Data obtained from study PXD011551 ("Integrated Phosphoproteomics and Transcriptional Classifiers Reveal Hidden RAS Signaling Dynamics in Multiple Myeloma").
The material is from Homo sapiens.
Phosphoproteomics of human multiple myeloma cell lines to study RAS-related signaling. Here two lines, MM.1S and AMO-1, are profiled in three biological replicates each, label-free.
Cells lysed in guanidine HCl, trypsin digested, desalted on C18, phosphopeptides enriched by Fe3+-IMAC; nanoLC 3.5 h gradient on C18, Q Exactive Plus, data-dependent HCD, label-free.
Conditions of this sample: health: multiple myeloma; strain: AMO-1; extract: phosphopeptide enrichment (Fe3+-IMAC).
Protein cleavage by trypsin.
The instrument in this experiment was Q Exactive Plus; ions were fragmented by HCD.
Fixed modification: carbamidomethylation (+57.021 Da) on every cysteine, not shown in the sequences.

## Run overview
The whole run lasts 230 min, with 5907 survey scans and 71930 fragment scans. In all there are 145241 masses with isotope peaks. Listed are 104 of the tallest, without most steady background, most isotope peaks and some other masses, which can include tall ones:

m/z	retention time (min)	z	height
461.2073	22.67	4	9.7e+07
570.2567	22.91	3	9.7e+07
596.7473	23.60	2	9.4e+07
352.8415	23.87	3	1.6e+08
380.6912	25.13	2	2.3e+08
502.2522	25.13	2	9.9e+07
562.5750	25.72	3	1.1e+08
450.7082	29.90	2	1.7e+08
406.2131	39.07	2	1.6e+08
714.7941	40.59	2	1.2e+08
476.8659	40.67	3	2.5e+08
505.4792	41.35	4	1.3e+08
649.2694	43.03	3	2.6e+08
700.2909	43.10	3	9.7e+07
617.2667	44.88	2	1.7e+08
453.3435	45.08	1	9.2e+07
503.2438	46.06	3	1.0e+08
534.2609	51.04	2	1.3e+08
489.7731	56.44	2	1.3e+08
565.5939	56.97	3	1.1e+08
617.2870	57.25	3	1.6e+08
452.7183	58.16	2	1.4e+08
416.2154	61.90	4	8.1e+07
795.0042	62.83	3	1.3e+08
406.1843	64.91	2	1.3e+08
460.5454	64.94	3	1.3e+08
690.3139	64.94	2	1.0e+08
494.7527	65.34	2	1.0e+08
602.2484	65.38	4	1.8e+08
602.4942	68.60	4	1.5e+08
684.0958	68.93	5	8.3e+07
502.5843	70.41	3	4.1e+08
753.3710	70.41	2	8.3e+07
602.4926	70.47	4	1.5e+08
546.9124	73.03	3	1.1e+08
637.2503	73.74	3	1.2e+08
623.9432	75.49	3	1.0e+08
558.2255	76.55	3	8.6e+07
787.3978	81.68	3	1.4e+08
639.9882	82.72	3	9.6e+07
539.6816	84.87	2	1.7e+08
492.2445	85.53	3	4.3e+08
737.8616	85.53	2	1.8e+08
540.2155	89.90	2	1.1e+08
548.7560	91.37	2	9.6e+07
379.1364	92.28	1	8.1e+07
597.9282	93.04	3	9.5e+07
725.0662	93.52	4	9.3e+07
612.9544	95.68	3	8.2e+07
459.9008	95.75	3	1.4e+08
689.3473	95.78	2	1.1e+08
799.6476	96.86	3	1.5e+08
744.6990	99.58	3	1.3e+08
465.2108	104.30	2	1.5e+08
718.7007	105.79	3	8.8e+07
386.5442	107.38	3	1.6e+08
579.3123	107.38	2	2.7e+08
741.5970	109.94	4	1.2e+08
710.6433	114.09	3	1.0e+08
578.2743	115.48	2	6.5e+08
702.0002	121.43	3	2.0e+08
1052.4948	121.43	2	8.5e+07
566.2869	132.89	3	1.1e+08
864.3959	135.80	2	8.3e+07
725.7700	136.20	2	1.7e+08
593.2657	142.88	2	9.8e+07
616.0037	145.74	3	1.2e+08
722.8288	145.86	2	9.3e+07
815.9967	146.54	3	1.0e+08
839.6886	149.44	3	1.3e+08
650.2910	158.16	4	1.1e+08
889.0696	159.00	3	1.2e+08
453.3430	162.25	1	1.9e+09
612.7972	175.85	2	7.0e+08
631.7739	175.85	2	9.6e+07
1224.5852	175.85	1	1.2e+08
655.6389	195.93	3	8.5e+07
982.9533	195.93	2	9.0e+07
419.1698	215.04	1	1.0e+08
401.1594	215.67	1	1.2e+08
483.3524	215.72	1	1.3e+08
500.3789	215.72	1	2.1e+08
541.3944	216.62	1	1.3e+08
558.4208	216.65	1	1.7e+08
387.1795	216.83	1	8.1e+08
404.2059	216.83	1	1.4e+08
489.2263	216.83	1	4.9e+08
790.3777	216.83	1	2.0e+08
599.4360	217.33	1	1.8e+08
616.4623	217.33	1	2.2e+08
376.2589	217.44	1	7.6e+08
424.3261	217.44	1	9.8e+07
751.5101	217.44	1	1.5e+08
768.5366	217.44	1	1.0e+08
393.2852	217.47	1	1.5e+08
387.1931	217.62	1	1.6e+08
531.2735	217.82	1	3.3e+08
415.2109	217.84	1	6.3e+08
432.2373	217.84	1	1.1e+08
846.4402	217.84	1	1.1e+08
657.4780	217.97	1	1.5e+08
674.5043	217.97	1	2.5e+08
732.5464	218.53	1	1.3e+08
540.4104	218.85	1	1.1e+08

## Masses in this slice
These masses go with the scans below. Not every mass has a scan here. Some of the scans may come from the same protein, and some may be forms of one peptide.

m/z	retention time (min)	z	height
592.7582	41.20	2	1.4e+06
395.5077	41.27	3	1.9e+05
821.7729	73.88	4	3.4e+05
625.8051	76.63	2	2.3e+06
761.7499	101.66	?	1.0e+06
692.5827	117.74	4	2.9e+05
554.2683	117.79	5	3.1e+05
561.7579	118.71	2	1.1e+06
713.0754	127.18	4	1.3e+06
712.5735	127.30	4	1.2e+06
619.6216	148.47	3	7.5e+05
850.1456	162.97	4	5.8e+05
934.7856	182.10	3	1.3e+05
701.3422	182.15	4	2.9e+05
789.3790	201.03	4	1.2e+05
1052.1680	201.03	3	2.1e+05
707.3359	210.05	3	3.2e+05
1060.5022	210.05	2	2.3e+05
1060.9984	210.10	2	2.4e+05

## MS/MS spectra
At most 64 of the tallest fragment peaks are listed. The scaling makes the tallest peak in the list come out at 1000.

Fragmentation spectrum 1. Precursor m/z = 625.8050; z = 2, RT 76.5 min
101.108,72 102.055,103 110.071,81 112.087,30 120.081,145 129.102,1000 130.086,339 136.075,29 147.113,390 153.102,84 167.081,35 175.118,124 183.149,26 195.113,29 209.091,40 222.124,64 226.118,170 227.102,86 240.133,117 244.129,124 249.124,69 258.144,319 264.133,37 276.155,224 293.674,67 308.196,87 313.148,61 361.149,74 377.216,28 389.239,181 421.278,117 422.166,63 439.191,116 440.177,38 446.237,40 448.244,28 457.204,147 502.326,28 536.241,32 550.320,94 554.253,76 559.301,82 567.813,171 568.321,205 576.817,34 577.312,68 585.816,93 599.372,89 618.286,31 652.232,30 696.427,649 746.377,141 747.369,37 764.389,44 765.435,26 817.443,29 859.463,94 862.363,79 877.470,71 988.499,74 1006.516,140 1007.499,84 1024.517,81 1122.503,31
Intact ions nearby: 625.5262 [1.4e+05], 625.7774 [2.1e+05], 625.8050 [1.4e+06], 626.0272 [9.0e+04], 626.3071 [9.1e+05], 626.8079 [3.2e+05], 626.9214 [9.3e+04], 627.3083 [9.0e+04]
Ranking:
  KDGSS[Phospho]PPLLEK - 80%
  KDGS[Phospho]SPPLLEK - 15%
These differ only in where the modification sits.
From: BCL-6 corepressor (BCOR, Q6W2J9)
Peak labels under the best match:
101.108,72(a1) 102.055,103(immonium E) 110.071,81(?) 112.087,30(?) 120.081,145(?) 129.102,1000(y1-H2O) 130.086,339(y1-NH3) 136.075,29(?) 147.113,390(y1) 153.102,84(?) 167.081,35(?) 175.118,124(?) 183.149,26(?) 195.113,29(internal-PP) 209.091,40(?) 222.124,64(?) 226.118,170(b2-H2O) 227.102,86(b2-NH3) 240.133,117(?) 244.129,124(b2) 249.124,69(?) 258.144,319(y2-H2O) 264.133,37(?) 276.155,224(y2) 293.674,67(?) 308.196,87(internal-PPL) 313.148,61(?) 361.149,74(?) 377.216,28(?) 389.239,181(y3) 421.278,117(internal-PPLL) 422.166,63(?) 439.191,116(?) 440.177,38(?) 446.237,40(?) 448.244,28(?) 457.204,147(b5-H3PO4) 502.326,28(y4) 536.241,32(?) 550.320,94(internal-PPLLE) 554.253,76(b6-H3PO4) 559.301,82(?) 567.813,171(?) 568.321,205(?) 576.817,34(precursor-H3PO4 2+) 577.312,68(?) 585.816,93(?) 599.372,89(y5) 618.286,31(?) 652.232,30(b6) 696.427,649(y6) 746.377,141(?) 747.369,37(?) 764.389,44(b8-H3PO4) 765.435,26(?) 817.443,29(?) 859.463,94(?) 862.363,79(b8) 877.470,71(b9-H3PO4) 988.499,74(?) 1006.516,140(b10-H3PO4) 1007.499,84(?) 1024.517,81(y10-H3PO4) 1122.503,31(y10)

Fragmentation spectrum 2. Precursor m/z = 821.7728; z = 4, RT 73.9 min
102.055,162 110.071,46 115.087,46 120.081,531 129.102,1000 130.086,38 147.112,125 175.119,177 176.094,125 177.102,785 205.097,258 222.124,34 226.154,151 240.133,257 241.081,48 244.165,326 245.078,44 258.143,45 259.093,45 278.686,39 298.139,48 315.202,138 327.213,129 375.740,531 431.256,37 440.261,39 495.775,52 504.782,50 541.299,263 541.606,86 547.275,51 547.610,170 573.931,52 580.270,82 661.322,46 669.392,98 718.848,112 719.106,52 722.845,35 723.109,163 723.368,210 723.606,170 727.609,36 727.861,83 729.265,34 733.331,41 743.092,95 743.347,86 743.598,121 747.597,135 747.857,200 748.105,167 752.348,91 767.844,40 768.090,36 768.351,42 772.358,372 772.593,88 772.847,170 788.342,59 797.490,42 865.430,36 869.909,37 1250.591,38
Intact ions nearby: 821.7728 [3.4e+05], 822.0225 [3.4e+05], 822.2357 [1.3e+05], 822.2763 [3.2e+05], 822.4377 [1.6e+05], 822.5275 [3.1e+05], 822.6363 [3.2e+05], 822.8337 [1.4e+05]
Ranking: unidentified

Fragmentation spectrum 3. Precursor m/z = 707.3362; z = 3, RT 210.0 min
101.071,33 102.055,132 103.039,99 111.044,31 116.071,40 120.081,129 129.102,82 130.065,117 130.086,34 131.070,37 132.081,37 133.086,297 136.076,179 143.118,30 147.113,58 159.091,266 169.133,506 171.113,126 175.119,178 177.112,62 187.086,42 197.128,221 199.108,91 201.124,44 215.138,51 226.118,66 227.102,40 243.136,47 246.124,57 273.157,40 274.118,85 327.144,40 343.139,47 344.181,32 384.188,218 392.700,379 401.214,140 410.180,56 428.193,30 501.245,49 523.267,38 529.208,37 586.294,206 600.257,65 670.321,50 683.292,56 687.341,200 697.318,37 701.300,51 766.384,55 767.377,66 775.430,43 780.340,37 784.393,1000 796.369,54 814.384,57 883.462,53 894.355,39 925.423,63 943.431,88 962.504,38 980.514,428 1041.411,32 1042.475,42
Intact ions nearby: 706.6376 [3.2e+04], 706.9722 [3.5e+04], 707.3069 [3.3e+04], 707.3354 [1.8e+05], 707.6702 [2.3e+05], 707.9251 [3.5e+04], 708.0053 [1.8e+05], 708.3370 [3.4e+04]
Ranking:
  SWS[Phospho]WATLEVPVPTGQPER - 85%
  SWSWAT[Phospho]LEVPVPTGQPER - 10%
These differ only in where the modification sits.
From: Phosphatidate phosphatase LPIN3 (LPIN3, Q9BQK8)
Peak labels under the best match:
101.071,33(immonium Q) 102.055,132(immonium E) 103.039,99(?) 111.044,31(?) 116.071,40(?) 120.081,129(?) 129.102,82(?) 130.065,117(?) 130.086,34(?) 131.070,37(?) 132.081,37(?) 133.086,297(?) 136.076,179(?) 143.118,30(?) 147.113,58(?) 159.091,266(immonium W) 169.133,506(internal-VP-CO) 171.113,126(internal-PT-CO) 175.119,178(y1) 177.112,62(?) 187.086,42(?) 197.128,221(internal-VP) 199.108,91(internal-PT) 201.124,44(?) 215.138,51(internal-TL) 226.118,66(internal-QP) 227.102,40(internal-PE) 243.136,47(internal-LE) 246.124,57(a2) 273.157,40(?) 274.118,85(b2) 327.144,40(?) 343.139,47(b3-H3PO4) 344.181,32(internal-TLE) 384.188,218(y3-NH3) 392.700,379(y7 2+) 401.214,140(y3) 410.180,56(?) 428.193,30(?) 501.245,49(?) 523.267,38(?) 529.208,37(?) 586.294,206(y5) 600.257,65(b5-H3PO4) 670.321,50(y6-NH3) 683.292,56(?) 687.341,200(y6) 697.318,37(?) 701.300,51(b6-H3PO4) 766.384,55(y7-H2O) 767.377,66(?) 775.430,43(?) 780.340,37(?) 784.393,1000(y7) 796.369,54(?) 814.384,57(b7-H3PO4) 883.462,53(y8) 894.355,39(b7-H2O) 925.423,63(?) 943.431,88(b8-H3PO4) 962.504,38(y9-H2O) 980.514,428(y9) 1041.411,32(b8) 1042.475,42(?)

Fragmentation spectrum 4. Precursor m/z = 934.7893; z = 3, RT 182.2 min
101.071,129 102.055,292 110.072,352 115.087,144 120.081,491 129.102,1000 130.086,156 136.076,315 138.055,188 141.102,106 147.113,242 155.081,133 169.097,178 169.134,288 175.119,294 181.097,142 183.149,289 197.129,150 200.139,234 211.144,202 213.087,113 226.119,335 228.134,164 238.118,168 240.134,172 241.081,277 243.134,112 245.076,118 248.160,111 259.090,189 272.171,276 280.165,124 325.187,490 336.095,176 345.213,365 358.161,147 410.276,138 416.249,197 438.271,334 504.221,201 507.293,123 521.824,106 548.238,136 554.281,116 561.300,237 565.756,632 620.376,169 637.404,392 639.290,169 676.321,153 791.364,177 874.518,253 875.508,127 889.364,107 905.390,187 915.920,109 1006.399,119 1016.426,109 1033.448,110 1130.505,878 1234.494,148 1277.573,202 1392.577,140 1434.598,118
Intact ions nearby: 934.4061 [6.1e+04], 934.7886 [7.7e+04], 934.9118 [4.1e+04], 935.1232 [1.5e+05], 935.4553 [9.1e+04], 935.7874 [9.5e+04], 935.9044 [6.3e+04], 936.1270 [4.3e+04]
Ranking:
  KAPLNIPGT[Phospho]PVLEDFPQNDDEKER - 90%
From: Condensin complex subunit 2 (NCAPH, Q15003)
Peak labels:
101.071,129(immonium Q) 102.055,292(immonium E) 110.072,352(?) 115.087,144(?) 120.081,491(immonium F) 129.102,1000(?) 130.086,156(?) 136.076,315(?) 138.055,188(?) 141.102,106(?) 147.113,242(?) 155.081,133(?) 169.097,178(?) 169.134,288(?) 175.119,294(y1) 181.097,142(?) 183.149,289(?) 197.129,150(b4-NH3 2+) 200.139,234(b2) 211.144,202(?) 213.087,113(?) 226.119,335(?) 228.134,164(?) 238.118,168(?) 240.134,172(?) 241.081,277(?) 243.134,112(?) 245.076,118(?) 248.160,111(?) 259.090,189(?) 272.171,276(?) 280.165,124(b3-NH3) 325.187,490(internal-PLN) 336.095,176(internal-PGT[Phospho]) 345.213,365(?) 358.161,147(internal-LED) 410.276,138(b4) 416.249,197(?) 438.271,334(internal-PLNI) 504.221,201(?) 507.293,123(b5-NH3) 521.824,106(?) 548.238,136(?) 554.281,116(internal-PVLED) 561.300,237(y4) 565.756,632(y9 2+) 620.376,169(b6-NH3) 637.404,392(b6) 639.290,169(y10 2+) 676.321,153(y5) 791.364,177(y6) 874.518,253(b9-H3PO4) 875.508,127(?) 889.364,107(?) 905.390,187(y7) 915.920,109(y15 2+) 1006.399,119(?) 1016.426,109(y8-NH3) 1033.448,110(y8) 1130.505,878(y9) 1234.494,148(?) 1277.573,202(y10) 1392.577,140(y11) 1434.598,118(?)

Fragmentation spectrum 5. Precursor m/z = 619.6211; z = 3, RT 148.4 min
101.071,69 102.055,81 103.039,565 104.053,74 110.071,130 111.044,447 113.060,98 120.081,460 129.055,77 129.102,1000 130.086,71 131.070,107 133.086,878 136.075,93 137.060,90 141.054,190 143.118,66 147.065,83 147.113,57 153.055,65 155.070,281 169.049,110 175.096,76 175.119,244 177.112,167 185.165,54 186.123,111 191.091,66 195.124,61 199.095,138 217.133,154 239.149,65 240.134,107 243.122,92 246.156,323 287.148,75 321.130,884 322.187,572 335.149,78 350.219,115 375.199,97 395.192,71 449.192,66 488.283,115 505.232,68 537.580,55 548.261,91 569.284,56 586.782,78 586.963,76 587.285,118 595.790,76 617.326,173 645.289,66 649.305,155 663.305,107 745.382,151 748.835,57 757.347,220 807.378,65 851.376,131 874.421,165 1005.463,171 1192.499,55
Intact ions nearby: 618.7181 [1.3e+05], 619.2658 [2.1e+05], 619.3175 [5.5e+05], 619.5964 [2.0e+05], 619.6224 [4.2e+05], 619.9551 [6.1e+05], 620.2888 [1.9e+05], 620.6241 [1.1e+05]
Ranking:
  KEES[Phospho]LGKMEQELEAR - 99%
From: Golgin subfamily A member 1 (GOLGA1, Q92805)
Peak labels:
101.071,69(immonium Q) 102.055,81(immonium E) 103.039,565(?) 104.053,74(immonium M) 110.071,130(?) 111.044,447(?) 113.060,98(?) 120.081,460(?) 129.055,77(?) 129.102,1000(?) 130.086,71(?) 131.070,107(?) 133.086,878(?) 136.075,93(?) 137.060,90(?) 141.054,190(?) 143.118,66(?) 147.065,83(?) 147.113,57(?) 153.055,65(?) 155.070,281(?) 169.049,110(?) 175.096,76(?) 175.119,244(y1) 177.112,167(?) 185.165,54(?) 186.123,111(?) 191.091,66(?) 195.124,61(?) 199.095,138(?) 217.133,154(?) 239.149,65(?) 240.134,107(b2-H2O) 243.122,92(?) 246.156,323(y2) 287.148,75(?) 321.130,884(?) 322.187,572(?) 335.149,78(?) 350.219,115(?) 375.199,97(y3) 395.192,71(?) 449.192,66(?) 488.283,115(y4) 505.232,68(?) 537.580,55(?) 548.261,91(?) 569.284,56(b5-H3PO4) 586.782,78(y10-H2O 2+) 586.963,76(precursor-H3PO4 3+) 587.285,118(y10-NH3 2+) 595.790,76(y10 2+) 617.326,173(y5) 645.289,66(?) 649.305,155(?) 663.305,107(?) 745.382,151(y6) 748.835,57(?) 757.347,220(?) 807.378,65(?) 851.376,131(?) 874.421,165(y7) 1005.463,171(y8) 1192.499,55(?)

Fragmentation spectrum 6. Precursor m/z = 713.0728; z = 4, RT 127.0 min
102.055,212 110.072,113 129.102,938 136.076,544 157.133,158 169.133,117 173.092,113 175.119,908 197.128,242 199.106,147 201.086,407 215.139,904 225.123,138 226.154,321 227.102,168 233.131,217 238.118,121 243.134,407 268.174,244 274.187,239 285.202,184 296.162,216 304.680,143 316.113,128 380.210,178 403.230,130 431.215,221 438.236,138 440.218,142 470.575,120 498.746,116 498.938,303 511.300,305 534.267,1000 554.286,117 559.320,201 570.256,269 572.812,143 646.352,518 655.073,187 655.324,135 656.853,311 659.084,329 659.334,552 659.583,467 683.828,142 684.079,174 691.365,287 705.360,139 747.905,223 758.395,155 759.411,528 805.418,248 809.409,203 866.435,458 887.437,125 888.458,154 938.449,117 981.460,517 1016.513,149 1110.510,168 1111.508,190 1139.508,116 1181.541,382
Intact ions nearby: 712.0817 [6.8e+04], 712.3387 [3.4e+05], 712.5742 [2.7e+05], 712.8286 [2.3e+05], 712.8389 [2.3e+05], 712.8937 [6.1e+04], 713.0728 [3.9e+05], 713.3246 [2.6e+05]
Ranking:
  KRPEPSS[Phospho]DYDLS[Phospho]PAKQEPKPFDR via the M+2 peak - 50%
  KRPEPS[Phospho]SDYDLS[Phospho]PAKQEPKPFDR via the M+2 peak - 45%
These differ only in where the modification sits.
From: BCL-6 corepressor (BCOR, Q6W2J9)
Peak labels under the best match:
102.055,212(immonium E) 110.072,113(?) 129.102,938(?) 136.076,544(immonium Y) 157.133,158(?) 169.133,117(?) 173.092,113(?) 175.119,908(y1) 197.128,242(?) 199.106,147(?) 201.086,407(?) 215.139,904(?) 225.123,138(?) 226.154,321(?) 227.102,168(?) 233.131,217(?) 238.118,121(?) 243.134,407(?) 268.174,244(b2-NH3) 274.187,239(?) 285.202,184(b2) 296.162,216(b5-NH3 2+) 304.680,143(b5 2+) 316.113,128(?) 380.210,178(y6 2+) 403.230,130(?) 431.215,221(?) 438.236,138(y11 3+) 440.218,142(b8-H3PO4 2+) 470.575,120(?) 498.746,116(?) 498.938,303(?) 511.300,305(b4) 534.267,1000(y4) 554.286,117(?) 559.320,201(?) 570.256,269(?) 572.812,143(y9 2+) 646.352,518(?) 655.073,187(?) 655.324,135(?) 656.853,311(y11 2+) 659.084,329(?) 659.334,552(?) 659.583,467(?) 683.828,142(?) 684.079,174(?) 691.365,287(y12-H3PO4 2+) 705.360,139(?) 747.905,223(y13-H3PO4 2+) 758.395,155(?) 759.411,528(y6) 805.418,248(y14-H3PO4 2+) 809.409,203(?) 866.435,458(?) 887.437,125(?) 888.458,154(y7) 938.449,117(?) 981.460,517(?) 1016.513,149(y8) 1110.510,168(?) 1111.508,190(?) 1139.508,116(?) 1181.541,382(?)

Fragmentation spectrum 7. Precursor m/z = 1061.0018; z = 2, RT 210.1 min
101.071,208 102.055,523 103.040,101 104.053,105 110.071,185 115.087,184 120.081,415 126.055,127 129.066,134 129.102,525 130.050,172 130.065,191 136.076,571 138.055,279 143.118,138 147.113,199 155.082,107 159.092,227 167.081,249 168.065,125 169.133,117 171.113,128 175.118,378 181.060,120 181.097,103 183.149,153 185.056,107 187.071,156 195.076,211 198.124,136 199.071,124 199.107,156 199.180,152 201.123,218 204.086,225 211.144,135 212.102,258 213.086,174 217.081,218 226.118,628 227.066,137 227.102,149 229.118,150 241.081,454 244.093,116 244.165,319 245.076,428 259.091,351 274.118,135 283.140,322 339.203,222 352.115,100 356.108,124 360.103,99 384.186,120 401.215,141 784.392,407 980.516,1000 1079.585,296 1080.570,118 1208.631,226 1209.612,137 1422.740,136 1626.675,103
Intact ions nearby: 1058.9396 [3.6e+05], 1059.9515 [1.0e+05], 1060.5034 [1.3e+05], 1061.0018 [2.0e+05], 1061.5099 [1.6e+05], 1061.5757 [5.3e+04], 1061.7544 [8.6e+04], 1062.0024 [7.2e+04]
Ranking:
  SWS[Phospho]WATLEVPVPTGQPER via the M+1 peak - 75%
  S[Phospho]WSWATLEVPVPTGQPER via the M+1 peak - 10%
These differ only in where the modification sits.
From: Phosphatidate phosphatase LPIN3 (LPIN3, Q9BQK8)
Peak labels under the best match:
101.071,208(immonium Q) 102.055,523(immonium E) 103.040,101(?) 104.053,105(?) 110.071,185(?) 115.087,184(?) 120.081,415(?) 126.055,127(?) 129.066,134(?) 129.102,525(?) 130.050,172(?) 130.065,191(?) 136.076,571(?) 138.055,279(?) 143.118,138(?) 147.113,199(?) 155.082,107(?) 159.092,227(immonium W) 167.081,249(?) 168.065,125(?) 169.133,117(?) 171.113,128(?) 175.118,378(y1) 181.060,120(?) 181.097,103(?) 183.149,153(?) 185.056,107(?) 187.071,156(?) 195.076,211(?) 198.124,136(?) 199.071,124(?) 199.107,156(?) 199.180,152(?) 201.123,218(?) 204.086,225(?) 211.144,135(?) 212.102,258(?) 213.086,174(?) 217.081,218(?) 226.118,628(?) 227.066,137(?) 227.102,149(?) 229.118,150(?) 241.081,454(?) 244.093,116(?) 244.165,319(?) 245.076,428(?) 259.091,351(?) 274.118,135(b2) 283.140,322(internal-GQP) 339.203,222(?) 352.115,100(?) 356.108,124(?) 360.103,99(?) 384.186,120(y3-NH3) 401.215,141(y3) 784.392,407(y7) 980.516,1000(y9) 1079.585,296(y10) 1080.570,118(?) 1208.631,226(y11) 1209.612,137(?) 1422.740,136(y13) 1626.675,103(?)

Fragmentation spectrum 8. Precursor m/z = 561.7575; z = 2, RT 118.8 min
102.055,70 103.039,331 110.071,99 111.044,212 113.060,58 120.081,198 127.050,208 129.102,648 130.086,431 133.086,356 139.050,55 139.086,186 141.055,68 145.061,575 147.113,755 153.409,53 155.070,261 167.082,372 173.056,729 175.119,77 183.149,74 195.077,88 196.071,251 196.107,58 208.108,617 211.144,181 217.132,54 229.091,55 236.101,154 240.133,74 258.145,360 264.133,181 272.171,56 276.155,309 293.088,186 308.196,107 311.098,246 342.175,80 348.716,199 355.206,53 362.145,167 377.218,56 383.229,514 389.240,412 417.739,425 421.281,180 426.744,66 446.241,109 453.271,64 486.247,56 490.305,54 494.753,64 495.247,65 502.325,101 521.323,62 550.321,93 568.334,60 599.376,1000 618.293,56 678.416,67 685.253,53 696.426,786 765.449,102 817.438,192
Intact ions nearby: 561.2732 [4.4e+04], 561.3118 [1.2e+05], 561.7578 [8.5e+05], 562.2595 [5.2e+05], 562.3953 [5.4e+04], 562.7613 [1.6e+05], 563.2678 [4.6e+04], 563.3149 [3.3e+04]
Ranking:
  DGSS[Phospho]PPLLEK - 98%
From: BCL-6 corepressor (BCOR, Q6W2J9)
Peak labels:
102.055,70(immonium E) 103.039,331(?) 110.071,99(?) 111.044,212(?) 113.060,58(?) 120.081,198(?) 127.050,208(?) 129.102,648(y1-H2O) 130.086,431(y1-NH3) 133.086,356(?) 139.050,55(?) 139.086,186(?) 141.055,68(?) 145.061,575(a2) 147.113,755(y1) 153.409,53(?) 155.070,261(?) 167.082,372(?) 173.056,729(b2) 175.119,77(?) 183.149,74(internal-PL-CO) 195.077,88(?) 196.071,251(?) 196.107,58(?) 208.108,617(?) 211.144,181(internal-PL) 217.132,54(?) 229.091,55(?) 236.101,154(?) 240.133,74(?) 258.145,360(y2-H2O) 264.133,181(?) 272.171,56(?) 276.155,309(y2) 293.088,186(?) 308.196,107(internal-PPL) 311.098,246(?) 342.175,80(?) 348.716,199(y6 2+) 355.206,53(?) 362.145,167(?) 377.218,56(?) 383.229,514(y7-H3PO4 2+) 389.240,412(y3) 417.739,425(?) 421.281,180(internal-PPLL) 426.744,66(y8-H3PO4 2+) 446.241,109(?) 453.271,64(internal-PLLE) 486.247,56(?) 490.305,54(?) 494.753,64(?) 495.247,65(?) 502.325,101(y4) 521.323,62(?) 550.321,93(internal-PPLLE) 568.334,60(?) 599.376,1000(y5) 618.293,56(?) 678.416,67(y6-H2O) 685.253,53(?) 696.426,786(y6) 765.449,102(y7-H3PO4) 817.438,192(?)

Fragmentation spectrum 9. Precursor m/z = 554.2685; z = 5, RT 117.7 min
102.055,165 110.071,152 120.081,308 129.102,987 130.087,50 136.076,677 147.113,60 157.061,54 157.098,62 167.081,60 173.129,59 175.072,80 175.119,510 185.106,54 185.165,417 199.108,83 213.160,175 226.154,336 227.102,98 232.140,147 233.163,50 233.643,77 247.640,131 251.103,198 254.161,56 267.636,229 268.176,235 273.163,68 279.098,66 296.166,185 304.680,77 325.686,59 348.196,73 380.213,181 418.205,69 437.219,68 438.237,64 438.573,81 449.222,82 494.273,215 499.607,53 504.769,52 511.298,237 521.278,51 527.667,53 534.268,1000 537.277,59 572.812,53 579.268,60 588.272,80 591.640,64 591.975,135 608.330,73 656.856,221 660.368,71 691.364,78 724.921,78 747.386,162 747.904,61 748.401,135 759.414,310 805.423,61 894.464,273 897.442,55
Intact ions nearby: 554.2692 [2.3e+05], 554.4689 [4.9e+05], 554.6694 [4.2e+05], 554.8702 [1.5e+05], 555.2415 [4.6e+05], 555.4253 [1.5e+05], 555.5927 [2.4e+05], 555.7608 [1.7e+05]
Ranking:
  KRPEPSSDYDLS[Phospho]PAKQEPKPFDR - 99%
From: BCL-6 corepressor (BCOR, Q6W2J9)
Peak labels:
102.055,165(immonium E) 110.071,152(?) 120.081,308(immonium F) 129.102,987(?) 130.087,50(?) 136.076,677(immonium Y) 147.113,60(?) 157.061,54(internal-SS-H2O) 157.098,62(?) 167.081,60(?) 173.129,59(?) 175.072,80(internal-SS) 175.119,510(y1) 185.106,54(?) 185.165,417(?) 199.108,83(internal-PE-CO) 213.160,175(?) 226.154,336(internal-PK) 227.102,98(internal-PE) 232.140,147(?) 233.163,50(?) 233.643,77(?) 247.640,131(b4-NH3 2+) 251.103,198(internal-DY-CO) 254.161,56(internal-RP) 267.636,229(y4 2+) 268.176,235(b2-NH3) 273.163,68(?) 279.098,66(internal-DY) 296.166,185(b5-NH3 2+) 304.680,77(b5 2+) 325.686,59(?) 348.196,73(b6 2+) 380.213,181(y6 2+) 418.205,69(?) 437.219,68(y3) 438.237,64(y11 3+) 438.573,81(y11 3+ 13C) 449.222,82(b8 2+) 494.273,215(b4-NH3) 499.607,53(?) 504.769,52(?) 511.298,237(b4) 521.278,51(?) 527.667,53(?) 534.268,1000(y4) 537.277,59(?) 572.812,53(y9 2+) 579.268,60(b10-H2O 2+) 588.272,80(b10 2+) 591.640,64(?) 591.975,135(?) 608.330,73(y10 2+) 656.856,221(y11 2+) 660.368,71(?) 691.364,78(y12-H3PO4 2+) 724.921,78(?) 747.386,162(?) 747.904,61(y13-H3PO4 2+) 748.401,135(?) 759.414,310(y6) 805.423,61(y14-H3PO4 2+) 894.464,273(?) 897.442,55(b8)

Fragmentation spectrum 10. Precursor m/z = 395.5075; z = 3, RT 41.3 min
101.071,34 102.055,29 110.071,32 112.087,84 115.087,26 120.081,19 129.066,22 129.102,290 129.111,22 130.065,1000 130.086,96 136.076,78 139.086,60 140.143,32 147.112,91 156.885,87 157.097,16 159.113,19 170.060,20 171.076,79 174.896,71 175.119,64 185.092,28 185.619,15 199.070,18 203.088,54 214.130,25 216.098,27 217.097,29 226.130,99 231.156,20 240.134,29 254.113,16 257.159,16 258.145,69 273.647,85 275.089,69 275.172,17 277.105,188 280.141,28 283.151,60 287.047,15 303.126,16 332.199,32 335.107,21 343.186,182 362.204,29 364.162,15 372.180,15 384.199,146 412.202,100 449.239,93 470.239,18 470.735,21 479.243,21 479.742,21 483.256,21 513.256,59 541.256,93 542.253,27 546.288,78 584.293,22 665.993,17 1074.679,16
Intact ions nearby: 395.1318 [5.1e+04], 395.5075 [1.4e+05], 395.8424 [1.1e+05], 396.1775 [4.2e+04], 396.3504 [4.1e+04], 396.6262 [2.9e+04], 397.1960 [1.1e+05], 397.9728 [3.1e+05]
Ranking:
  RWS[Phospho]EPSSQK - 99%
From: Phosphatidate phosphatase LPIN3 (LPIN3, Q9BQK8)
Peak labels:
101.071,34(immonium Q) 102.055,29(immonium E) 110.071,32(?) 112.087,84(immonium R-NH3) 115.087,26(?) 120.081,19(?) 129.066,22(?) 129.102,290(y1-H2O) 129.111,22(a1) 130.065,1000(?) 130.086,96(y1-NH3) 136.076,78(?) 139.086,60(?) 140.143,32(?) 147.112,91(y1) 156.885,87(?) 157.097,16(?) 159.113,19(?) 170.060,20(?) 171.076,79(?) 174.896,71(?) 175.119,64(?) 185.092,28(?) 185.619,15(?) 199.070,18(?) 203.088,54(?) 214.130,25(?) 216.098,27(?) 217.097,29(?) 226.130,99(?) 231.156,20(?) 240.134,29(?) 254.113,16(?) 257.159,16(y2-H2O) 258.145,69(y2-NH3) 273.647,85(y5 2+) 275.089,69(?) 275.172,17(y2) 277.105,188(?) 280.141,28(?) 283.151,60(?) 287.047,15(?) 303.126,16(?) 332.199,32(?) 335.107,21(?) 343.186,182(b2) 362.204,29(y3) 364.162,15(?) 372.180,15(?) 384.199,146(?) 412.202,100(?) 449.239,93(y4) 470.239,18(?) 470.735,21(?) 479.243,21(?) 479.742,21(?) 483.256,21(?) 513.256,59(?) 541.256,93(b4-H3PO4) 542.253,27(?) 546.288,78(y5) 584.293,22(?) 665.993,17(?) 1074.679,16(?)

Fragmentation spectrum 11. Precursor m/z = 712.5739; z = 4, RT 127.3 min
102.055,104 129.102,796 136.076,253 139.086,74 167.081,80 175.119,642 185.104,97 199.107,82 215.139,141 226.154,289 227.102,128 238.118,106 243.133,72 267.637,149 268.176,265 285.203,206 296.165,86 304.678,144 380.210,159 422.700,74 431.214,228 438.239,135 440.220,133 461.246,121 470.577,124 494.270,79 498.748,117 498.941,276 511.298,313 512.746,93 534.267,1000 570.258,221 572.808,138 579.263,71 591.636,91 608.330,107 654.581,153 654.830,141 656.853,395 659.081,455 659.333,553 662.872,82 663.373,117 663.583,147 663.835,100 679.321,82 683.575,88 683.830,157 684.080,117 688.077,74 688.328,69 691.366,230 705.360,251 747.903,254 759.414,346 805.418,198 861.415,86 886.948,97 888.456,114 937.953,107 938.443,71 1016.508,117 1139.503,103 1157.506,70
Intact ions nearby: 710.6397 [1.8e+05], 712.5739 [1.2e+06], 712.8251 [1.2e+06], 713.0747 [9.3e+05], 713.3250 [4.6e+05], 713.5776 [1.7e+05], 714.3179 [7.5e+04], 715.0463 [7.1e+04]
Relative to scan 9, the neutral mass is about 79.96 Da heavier. Shared peaks include scan 9's y4, y4 2+, y6, y6 2+, y9 2+, y10 2+, y11 2+ and y11 3+.
Ranking:
  KRPEPSS[Phospho]DYDLS[Phospho]PAKQEPKPFDR - 50%
  KRPEPS[Phospho]SDYDLS[Phospho]PAKQEPKPFDR - 45%
These differ only in where the modification sits.
From: BCL-6 corepressor (BCOR, Q6W2J9)
Peak labels under the best match:
102.055,104(immonium E) 129.102,796(?) 136.076,253(immonium Y) 139.086,74(?) 167.081,80(?) 175.119,642(y1) 185.104,97(?) 199.107,82(internal-PE-CO) 215.139,141(?) 226.154,289(internal-PK) 227.102,128(internal-PE) 238.118,106(?) 243.133,72(?) 267.637,149(y4 2+) 268.176,265(b2-NH3) 285.203,206(b2) 296.165,86(b5-NH3 2+) 304.678,144(b5 2+) 380.210,159(y6 2+) 422.700,74(?) 431.214,228(?) 438.239,135(y11 3+) 440.220,133(b8-H3PO4 2+) 461.246,121(?) 470.577,124(?) 494.270,79(b4-NH3) 498.748,117(?) 498.941,276(?) 511.298,313(b4) 512.746,93(?) 534.267,1000(y4) 570.258,221(?) 572.808,138(y9 2+) 579.263,71(b10-H3PO4 2+) 591.636,91(?) 608.330,107(y10 2+) 654.581,153(?) 654.830,141(?) 656.853,395(y11 2+) 659.081,455(?) 659.333,553(?) 662.872,82(?) 663.373,117(?) 663.583,147(?) 663.835,100(?) 679.321,82(?) 683.575,88(?) 683.830,157(?) 684.080,117(?) 688.077,74(precursor-H3PO4 4+) 688.328,69(precursor-H3PO4 4+ 13C) 691.366,230(y12-H3PO4 2+) 705.360,251(?) 747.903,254(y13-H3PO4 2+) 759.414,346(y6) 805.418,198(y14-H3PO4 2+) 861.415,86(?) 886.948,97(y15-H3PO4 2+) 888.456,114(y7) 937.953,107(?) 938.443,71(?) 1016.508,117(y8) 1139.503,103(?) 1157.506,70(b19 2+)

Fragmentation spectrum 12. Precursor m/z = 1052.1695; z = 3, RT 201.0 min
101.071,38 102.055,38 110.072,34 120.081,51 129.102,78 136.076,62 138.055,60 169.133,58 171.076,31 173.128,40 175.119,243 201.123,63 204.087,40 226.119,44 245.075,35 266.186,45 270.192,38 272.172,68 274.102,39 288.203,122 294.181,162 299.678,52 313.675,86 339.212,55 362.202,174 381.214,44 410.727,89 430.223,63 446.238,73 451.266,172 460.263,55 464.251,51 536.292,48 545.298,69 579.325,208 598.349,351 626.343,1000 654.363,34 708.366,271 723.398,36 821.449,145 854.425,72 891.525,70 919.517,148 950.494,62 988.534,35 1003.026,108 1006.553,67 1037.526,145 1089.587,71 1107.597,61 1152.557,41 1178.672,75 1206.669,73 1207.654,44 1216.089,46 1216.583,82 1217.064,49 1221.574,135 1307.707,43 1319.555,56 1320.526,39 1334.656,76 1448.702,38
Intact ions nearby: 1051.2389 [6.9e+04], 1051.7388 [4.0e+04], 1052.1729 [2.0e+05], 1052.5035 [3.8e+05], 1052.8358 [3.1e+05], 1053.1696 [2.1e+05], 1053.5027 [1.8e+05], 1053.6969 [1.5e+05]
Ranking:
  RICPVPPVSTVTGDENIS[Phospho]DSEIEQYLR - 99%
From: Transcription factor IIIB 50 kDa subunit (BRF2, Q9HAW0)
Peak labels:
101.071,38(immonium Q) 102.055,38(immonium E) 110.072,34(?) 120.081,51(?) 129.102,78(?) 136.076,62(immonium Y) 138.055,60(?) 169.133,58(?) 171.076,31(?) 173.128,40(internal-TV-CO) 175.119,243(y1) 201.123,63(internal-TV) 204.087,40(?) 226.119,44(?) 245.075,35(internal-DE) 266.186,45(?) 270.192,38(b2) 272.172,68(?) 274.102,39(internal-TGD) 288.203,122(y2) 294.181,162(internal-PVP) 299.678,52(?) 313.675,86(b5 2+) 339.212,55(?) 362.202,174(b6 2+) 381.214,44(internal-PPVS) 410.727,89(b7 2+) 430.223,63(b3) 446.238,73(?) 451.266,172(y3) 460.263,55(b8 2+) 464.251,51(?) 536.292,48(?) 545.298,69(b10-H2O 2+) 579.325,208(y4) 598.349,351(a5) 626.343,1000(b5) 654.363,34(b12 2+) 708.366,271(y5) 723.398,36(b6) 821.449,145(y6) 854.425,72(?) 891.525,70(a8) 919.517,148(b8) 950.494,62(y7) 988.534,35(b9-H2O) 1003.026,108(?) 1006.553,67(b9) 1037.526,145(y8) 1089.587,71(b10-H2O) 1107.597,61(b10) 1152.557,41(y9) 1178.672,75(a11) 1206.669,73(b11) 1207.654,44(?) 1216.089,46(y22-H3PO4 2+) 1216.583,82(y22-H3PO4 2+ 13C) 1217.064,49(?) 1221.574,135(y10-H3PO4) 1307.707,43(b12) 1319.555,56(y10) 1320.526,39(?) 1334.656,76(y11-H3PO4) 1448.702,38(y12-H3PO4)

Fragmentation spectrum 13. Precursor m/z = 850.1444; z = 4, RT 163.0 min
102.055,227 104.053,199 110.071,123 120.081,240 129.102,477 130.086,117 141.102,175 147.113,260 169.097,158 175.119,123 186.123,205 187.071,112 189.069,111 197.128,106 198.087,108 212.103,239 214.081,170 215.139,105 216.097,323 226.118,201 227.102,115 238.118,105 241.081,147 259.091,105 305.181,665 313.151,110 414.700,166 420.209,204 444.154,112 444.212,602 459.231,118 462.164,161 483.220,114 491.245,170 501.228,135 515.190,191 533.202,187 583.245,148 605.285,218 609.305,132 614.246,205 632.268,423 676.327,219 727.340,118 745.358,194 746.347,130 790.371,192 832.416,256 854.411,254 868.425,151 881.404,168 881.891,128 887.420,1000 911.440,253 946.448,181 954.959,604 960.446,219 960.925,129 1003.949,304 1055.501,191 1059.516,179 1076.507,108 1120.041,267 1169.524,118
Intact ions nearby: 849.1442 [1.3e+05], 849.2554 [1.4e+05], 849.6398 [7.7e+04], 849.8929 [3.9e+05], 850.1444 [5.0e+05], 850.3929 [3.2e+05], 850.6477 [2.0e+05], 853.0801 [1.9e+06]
Ranking:
  MGGTDAVITNVSGSVSSAGRPASAS[Phospho]PAPNANADGTK via the M+2 peak - 75%
  MGGTDAVITNVSGSVSSAGRPAS[Phospho]ASPAPNANADGTK via the M+2 peak - 20%
These differ only in where the modification sits.
From: BCL-6 corepressor (BCOR, Q6W2J9)
Peak labels under the best match:
102.055,227(?) 104.053,199(immonium M) 110.071,123(?) 120.081,240(?) 129.102,477(y1-H2O) 130.086,117(y1-NH3) 141.102,175(internal-PA-CO) 147.113,260(y1) 169.097,158(internal-PA) 175.119,123(?) 186.123,205(?) 187.071,112(internal-DA) 189.069,111(b2) 197.128,106(internal-IT-H2O) 198.087,108(internal-TN-H2O) 212.103,239(internal-PN) 214.081,170(?) 215.139,105(internal-IT) 216.097,323(internal-TN) 226.118,201(?) 227.102,115(?) 238.118,105(?) 241.081,147(?) 259.091,105(?) 305.181,665(y3) 313.151,110(?) 414.700,166(?) 420.209,204(y4) 444.154,112(b5-H2O) 444.212,602(y9 2+) 459.231,118(?) 462.164,161(b5) 483.220,114(?) 491.245,170(y5) 501.228,135(?) 515.190,191(b6-H2O) 533.202,187(b6) 583.245,148(internal-PNANAD) 605.285,218(y6) 609.305,132(?) 614.246,205(?) 632.268,423(b7) 676.327,219(y7) 727.340,118(b8-H2O) 745.358,194(b8) 746.347,130(?) 790.371,192(y8) 832.416,256(y18-H3PO4 2+) 854.411,254(?) 868.425,151(?) 881.404,168(y18 2+) 881.891,128(?) 887.420,1000(y9) 911.440,253(y20-H3PO4 2+) 946.448,181(?) 954.959,604(y21-H3PO4 2+) 960.446,219(b10) 960.925,129(?) 1003.949,304(y21 2+) 1055.501,191(y11) 1059.516,179(b11) 1076.507,108(?) 1120.041,267(y25-H3PO4 2+) 1169.524,118(?)

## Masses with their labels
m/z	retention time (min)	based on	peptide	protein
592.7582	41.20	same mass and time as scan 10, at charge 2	RWS[Phospho]EPSSQK	LPIN3
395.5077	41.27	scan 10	RWS[Phospho]EPSSQK	LPIN3
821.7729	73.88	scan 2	not assigned	-
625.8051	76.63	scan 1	KDGSS[Phospho]PPLLEK (site uncertain)	BCOR
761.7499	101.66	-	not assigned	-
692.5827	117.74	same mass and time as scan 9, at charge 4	KRPEPSSDYDLS[Phospho]PAKQEPKPFDR	BCOR
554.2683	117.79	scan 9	KRPEPSSDYDLS[Phospho]PAKQEPKPFDR	BCOR
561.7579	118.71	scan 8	DGSS[Phospho]PPLLEK	BCOR
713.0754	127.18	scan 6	KRPEPSS[Phospho]DYDLS[Phospho]PAKQEPKPFDR via the M+2 peak (site uncertain)	BCOR
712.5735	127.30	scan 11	KRPEPSS[Phospho]DYDLS[Phospho]PAKQEPKPFDR (site uncertain)	BCOR
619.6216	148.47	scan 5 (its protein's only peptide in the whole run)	KEES[Phospho]LGKMEQELEAR	GOLGA1 (rests on one peptide)
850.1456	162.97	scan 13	MGGTDAVITNVSGSVSSAGRPASAS[Phospho]PAPNANADGTK via the M+2 peak (site uncertain)	BCOR
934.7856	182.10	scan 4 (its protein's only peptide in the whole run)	KAPLNIPGT[Phospho]PVLEDFPQNDDEKER	NCAPH (rests on one peptide)
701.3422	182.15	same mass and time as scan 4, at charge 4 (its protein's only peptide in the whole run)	KAPLNIPGT[Phospho]PVLEDFPQNDDEKER	NCAPH (rests on one peptide)
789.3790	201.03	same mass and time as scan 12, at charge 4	RICPVPPVSTVTGDENIS[Phospho]DSEIEQYLR	BRF2
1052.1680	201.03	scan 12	RICPVPPVSTVTGDENIS[Phospho]DSEIEQYLR	BRF2
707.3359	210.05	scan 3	SWS[Phospho]WATLEVPVPTGQPER (site uncertain)	LPIN3
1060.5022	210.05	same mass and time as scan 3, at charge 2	SWS[Phospho]WATLEVPVPTGQPER (site uncertain)	LPIN3
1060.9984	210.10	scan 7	SWS[Phospho]WATLEVPVPTGQPER via the M+1 peak (site uncertain)	LPIN3

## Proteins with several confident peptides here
- Scans 1, 6, 8, 9, 11 and 13: 4 peptides of BCL-6 corepressor (BCOR, Q6W2J9). These scans cover residues 419-429, 547-582 and 1399-1421 of its 1755 residues.
- Scans 3, 7 and 10: 2 peptides of Phosphatidate phosphatase LPIN3 (LPIN3, Q9BQK8). These scans cover residues 345-362 and 409-417 of its 851 residues.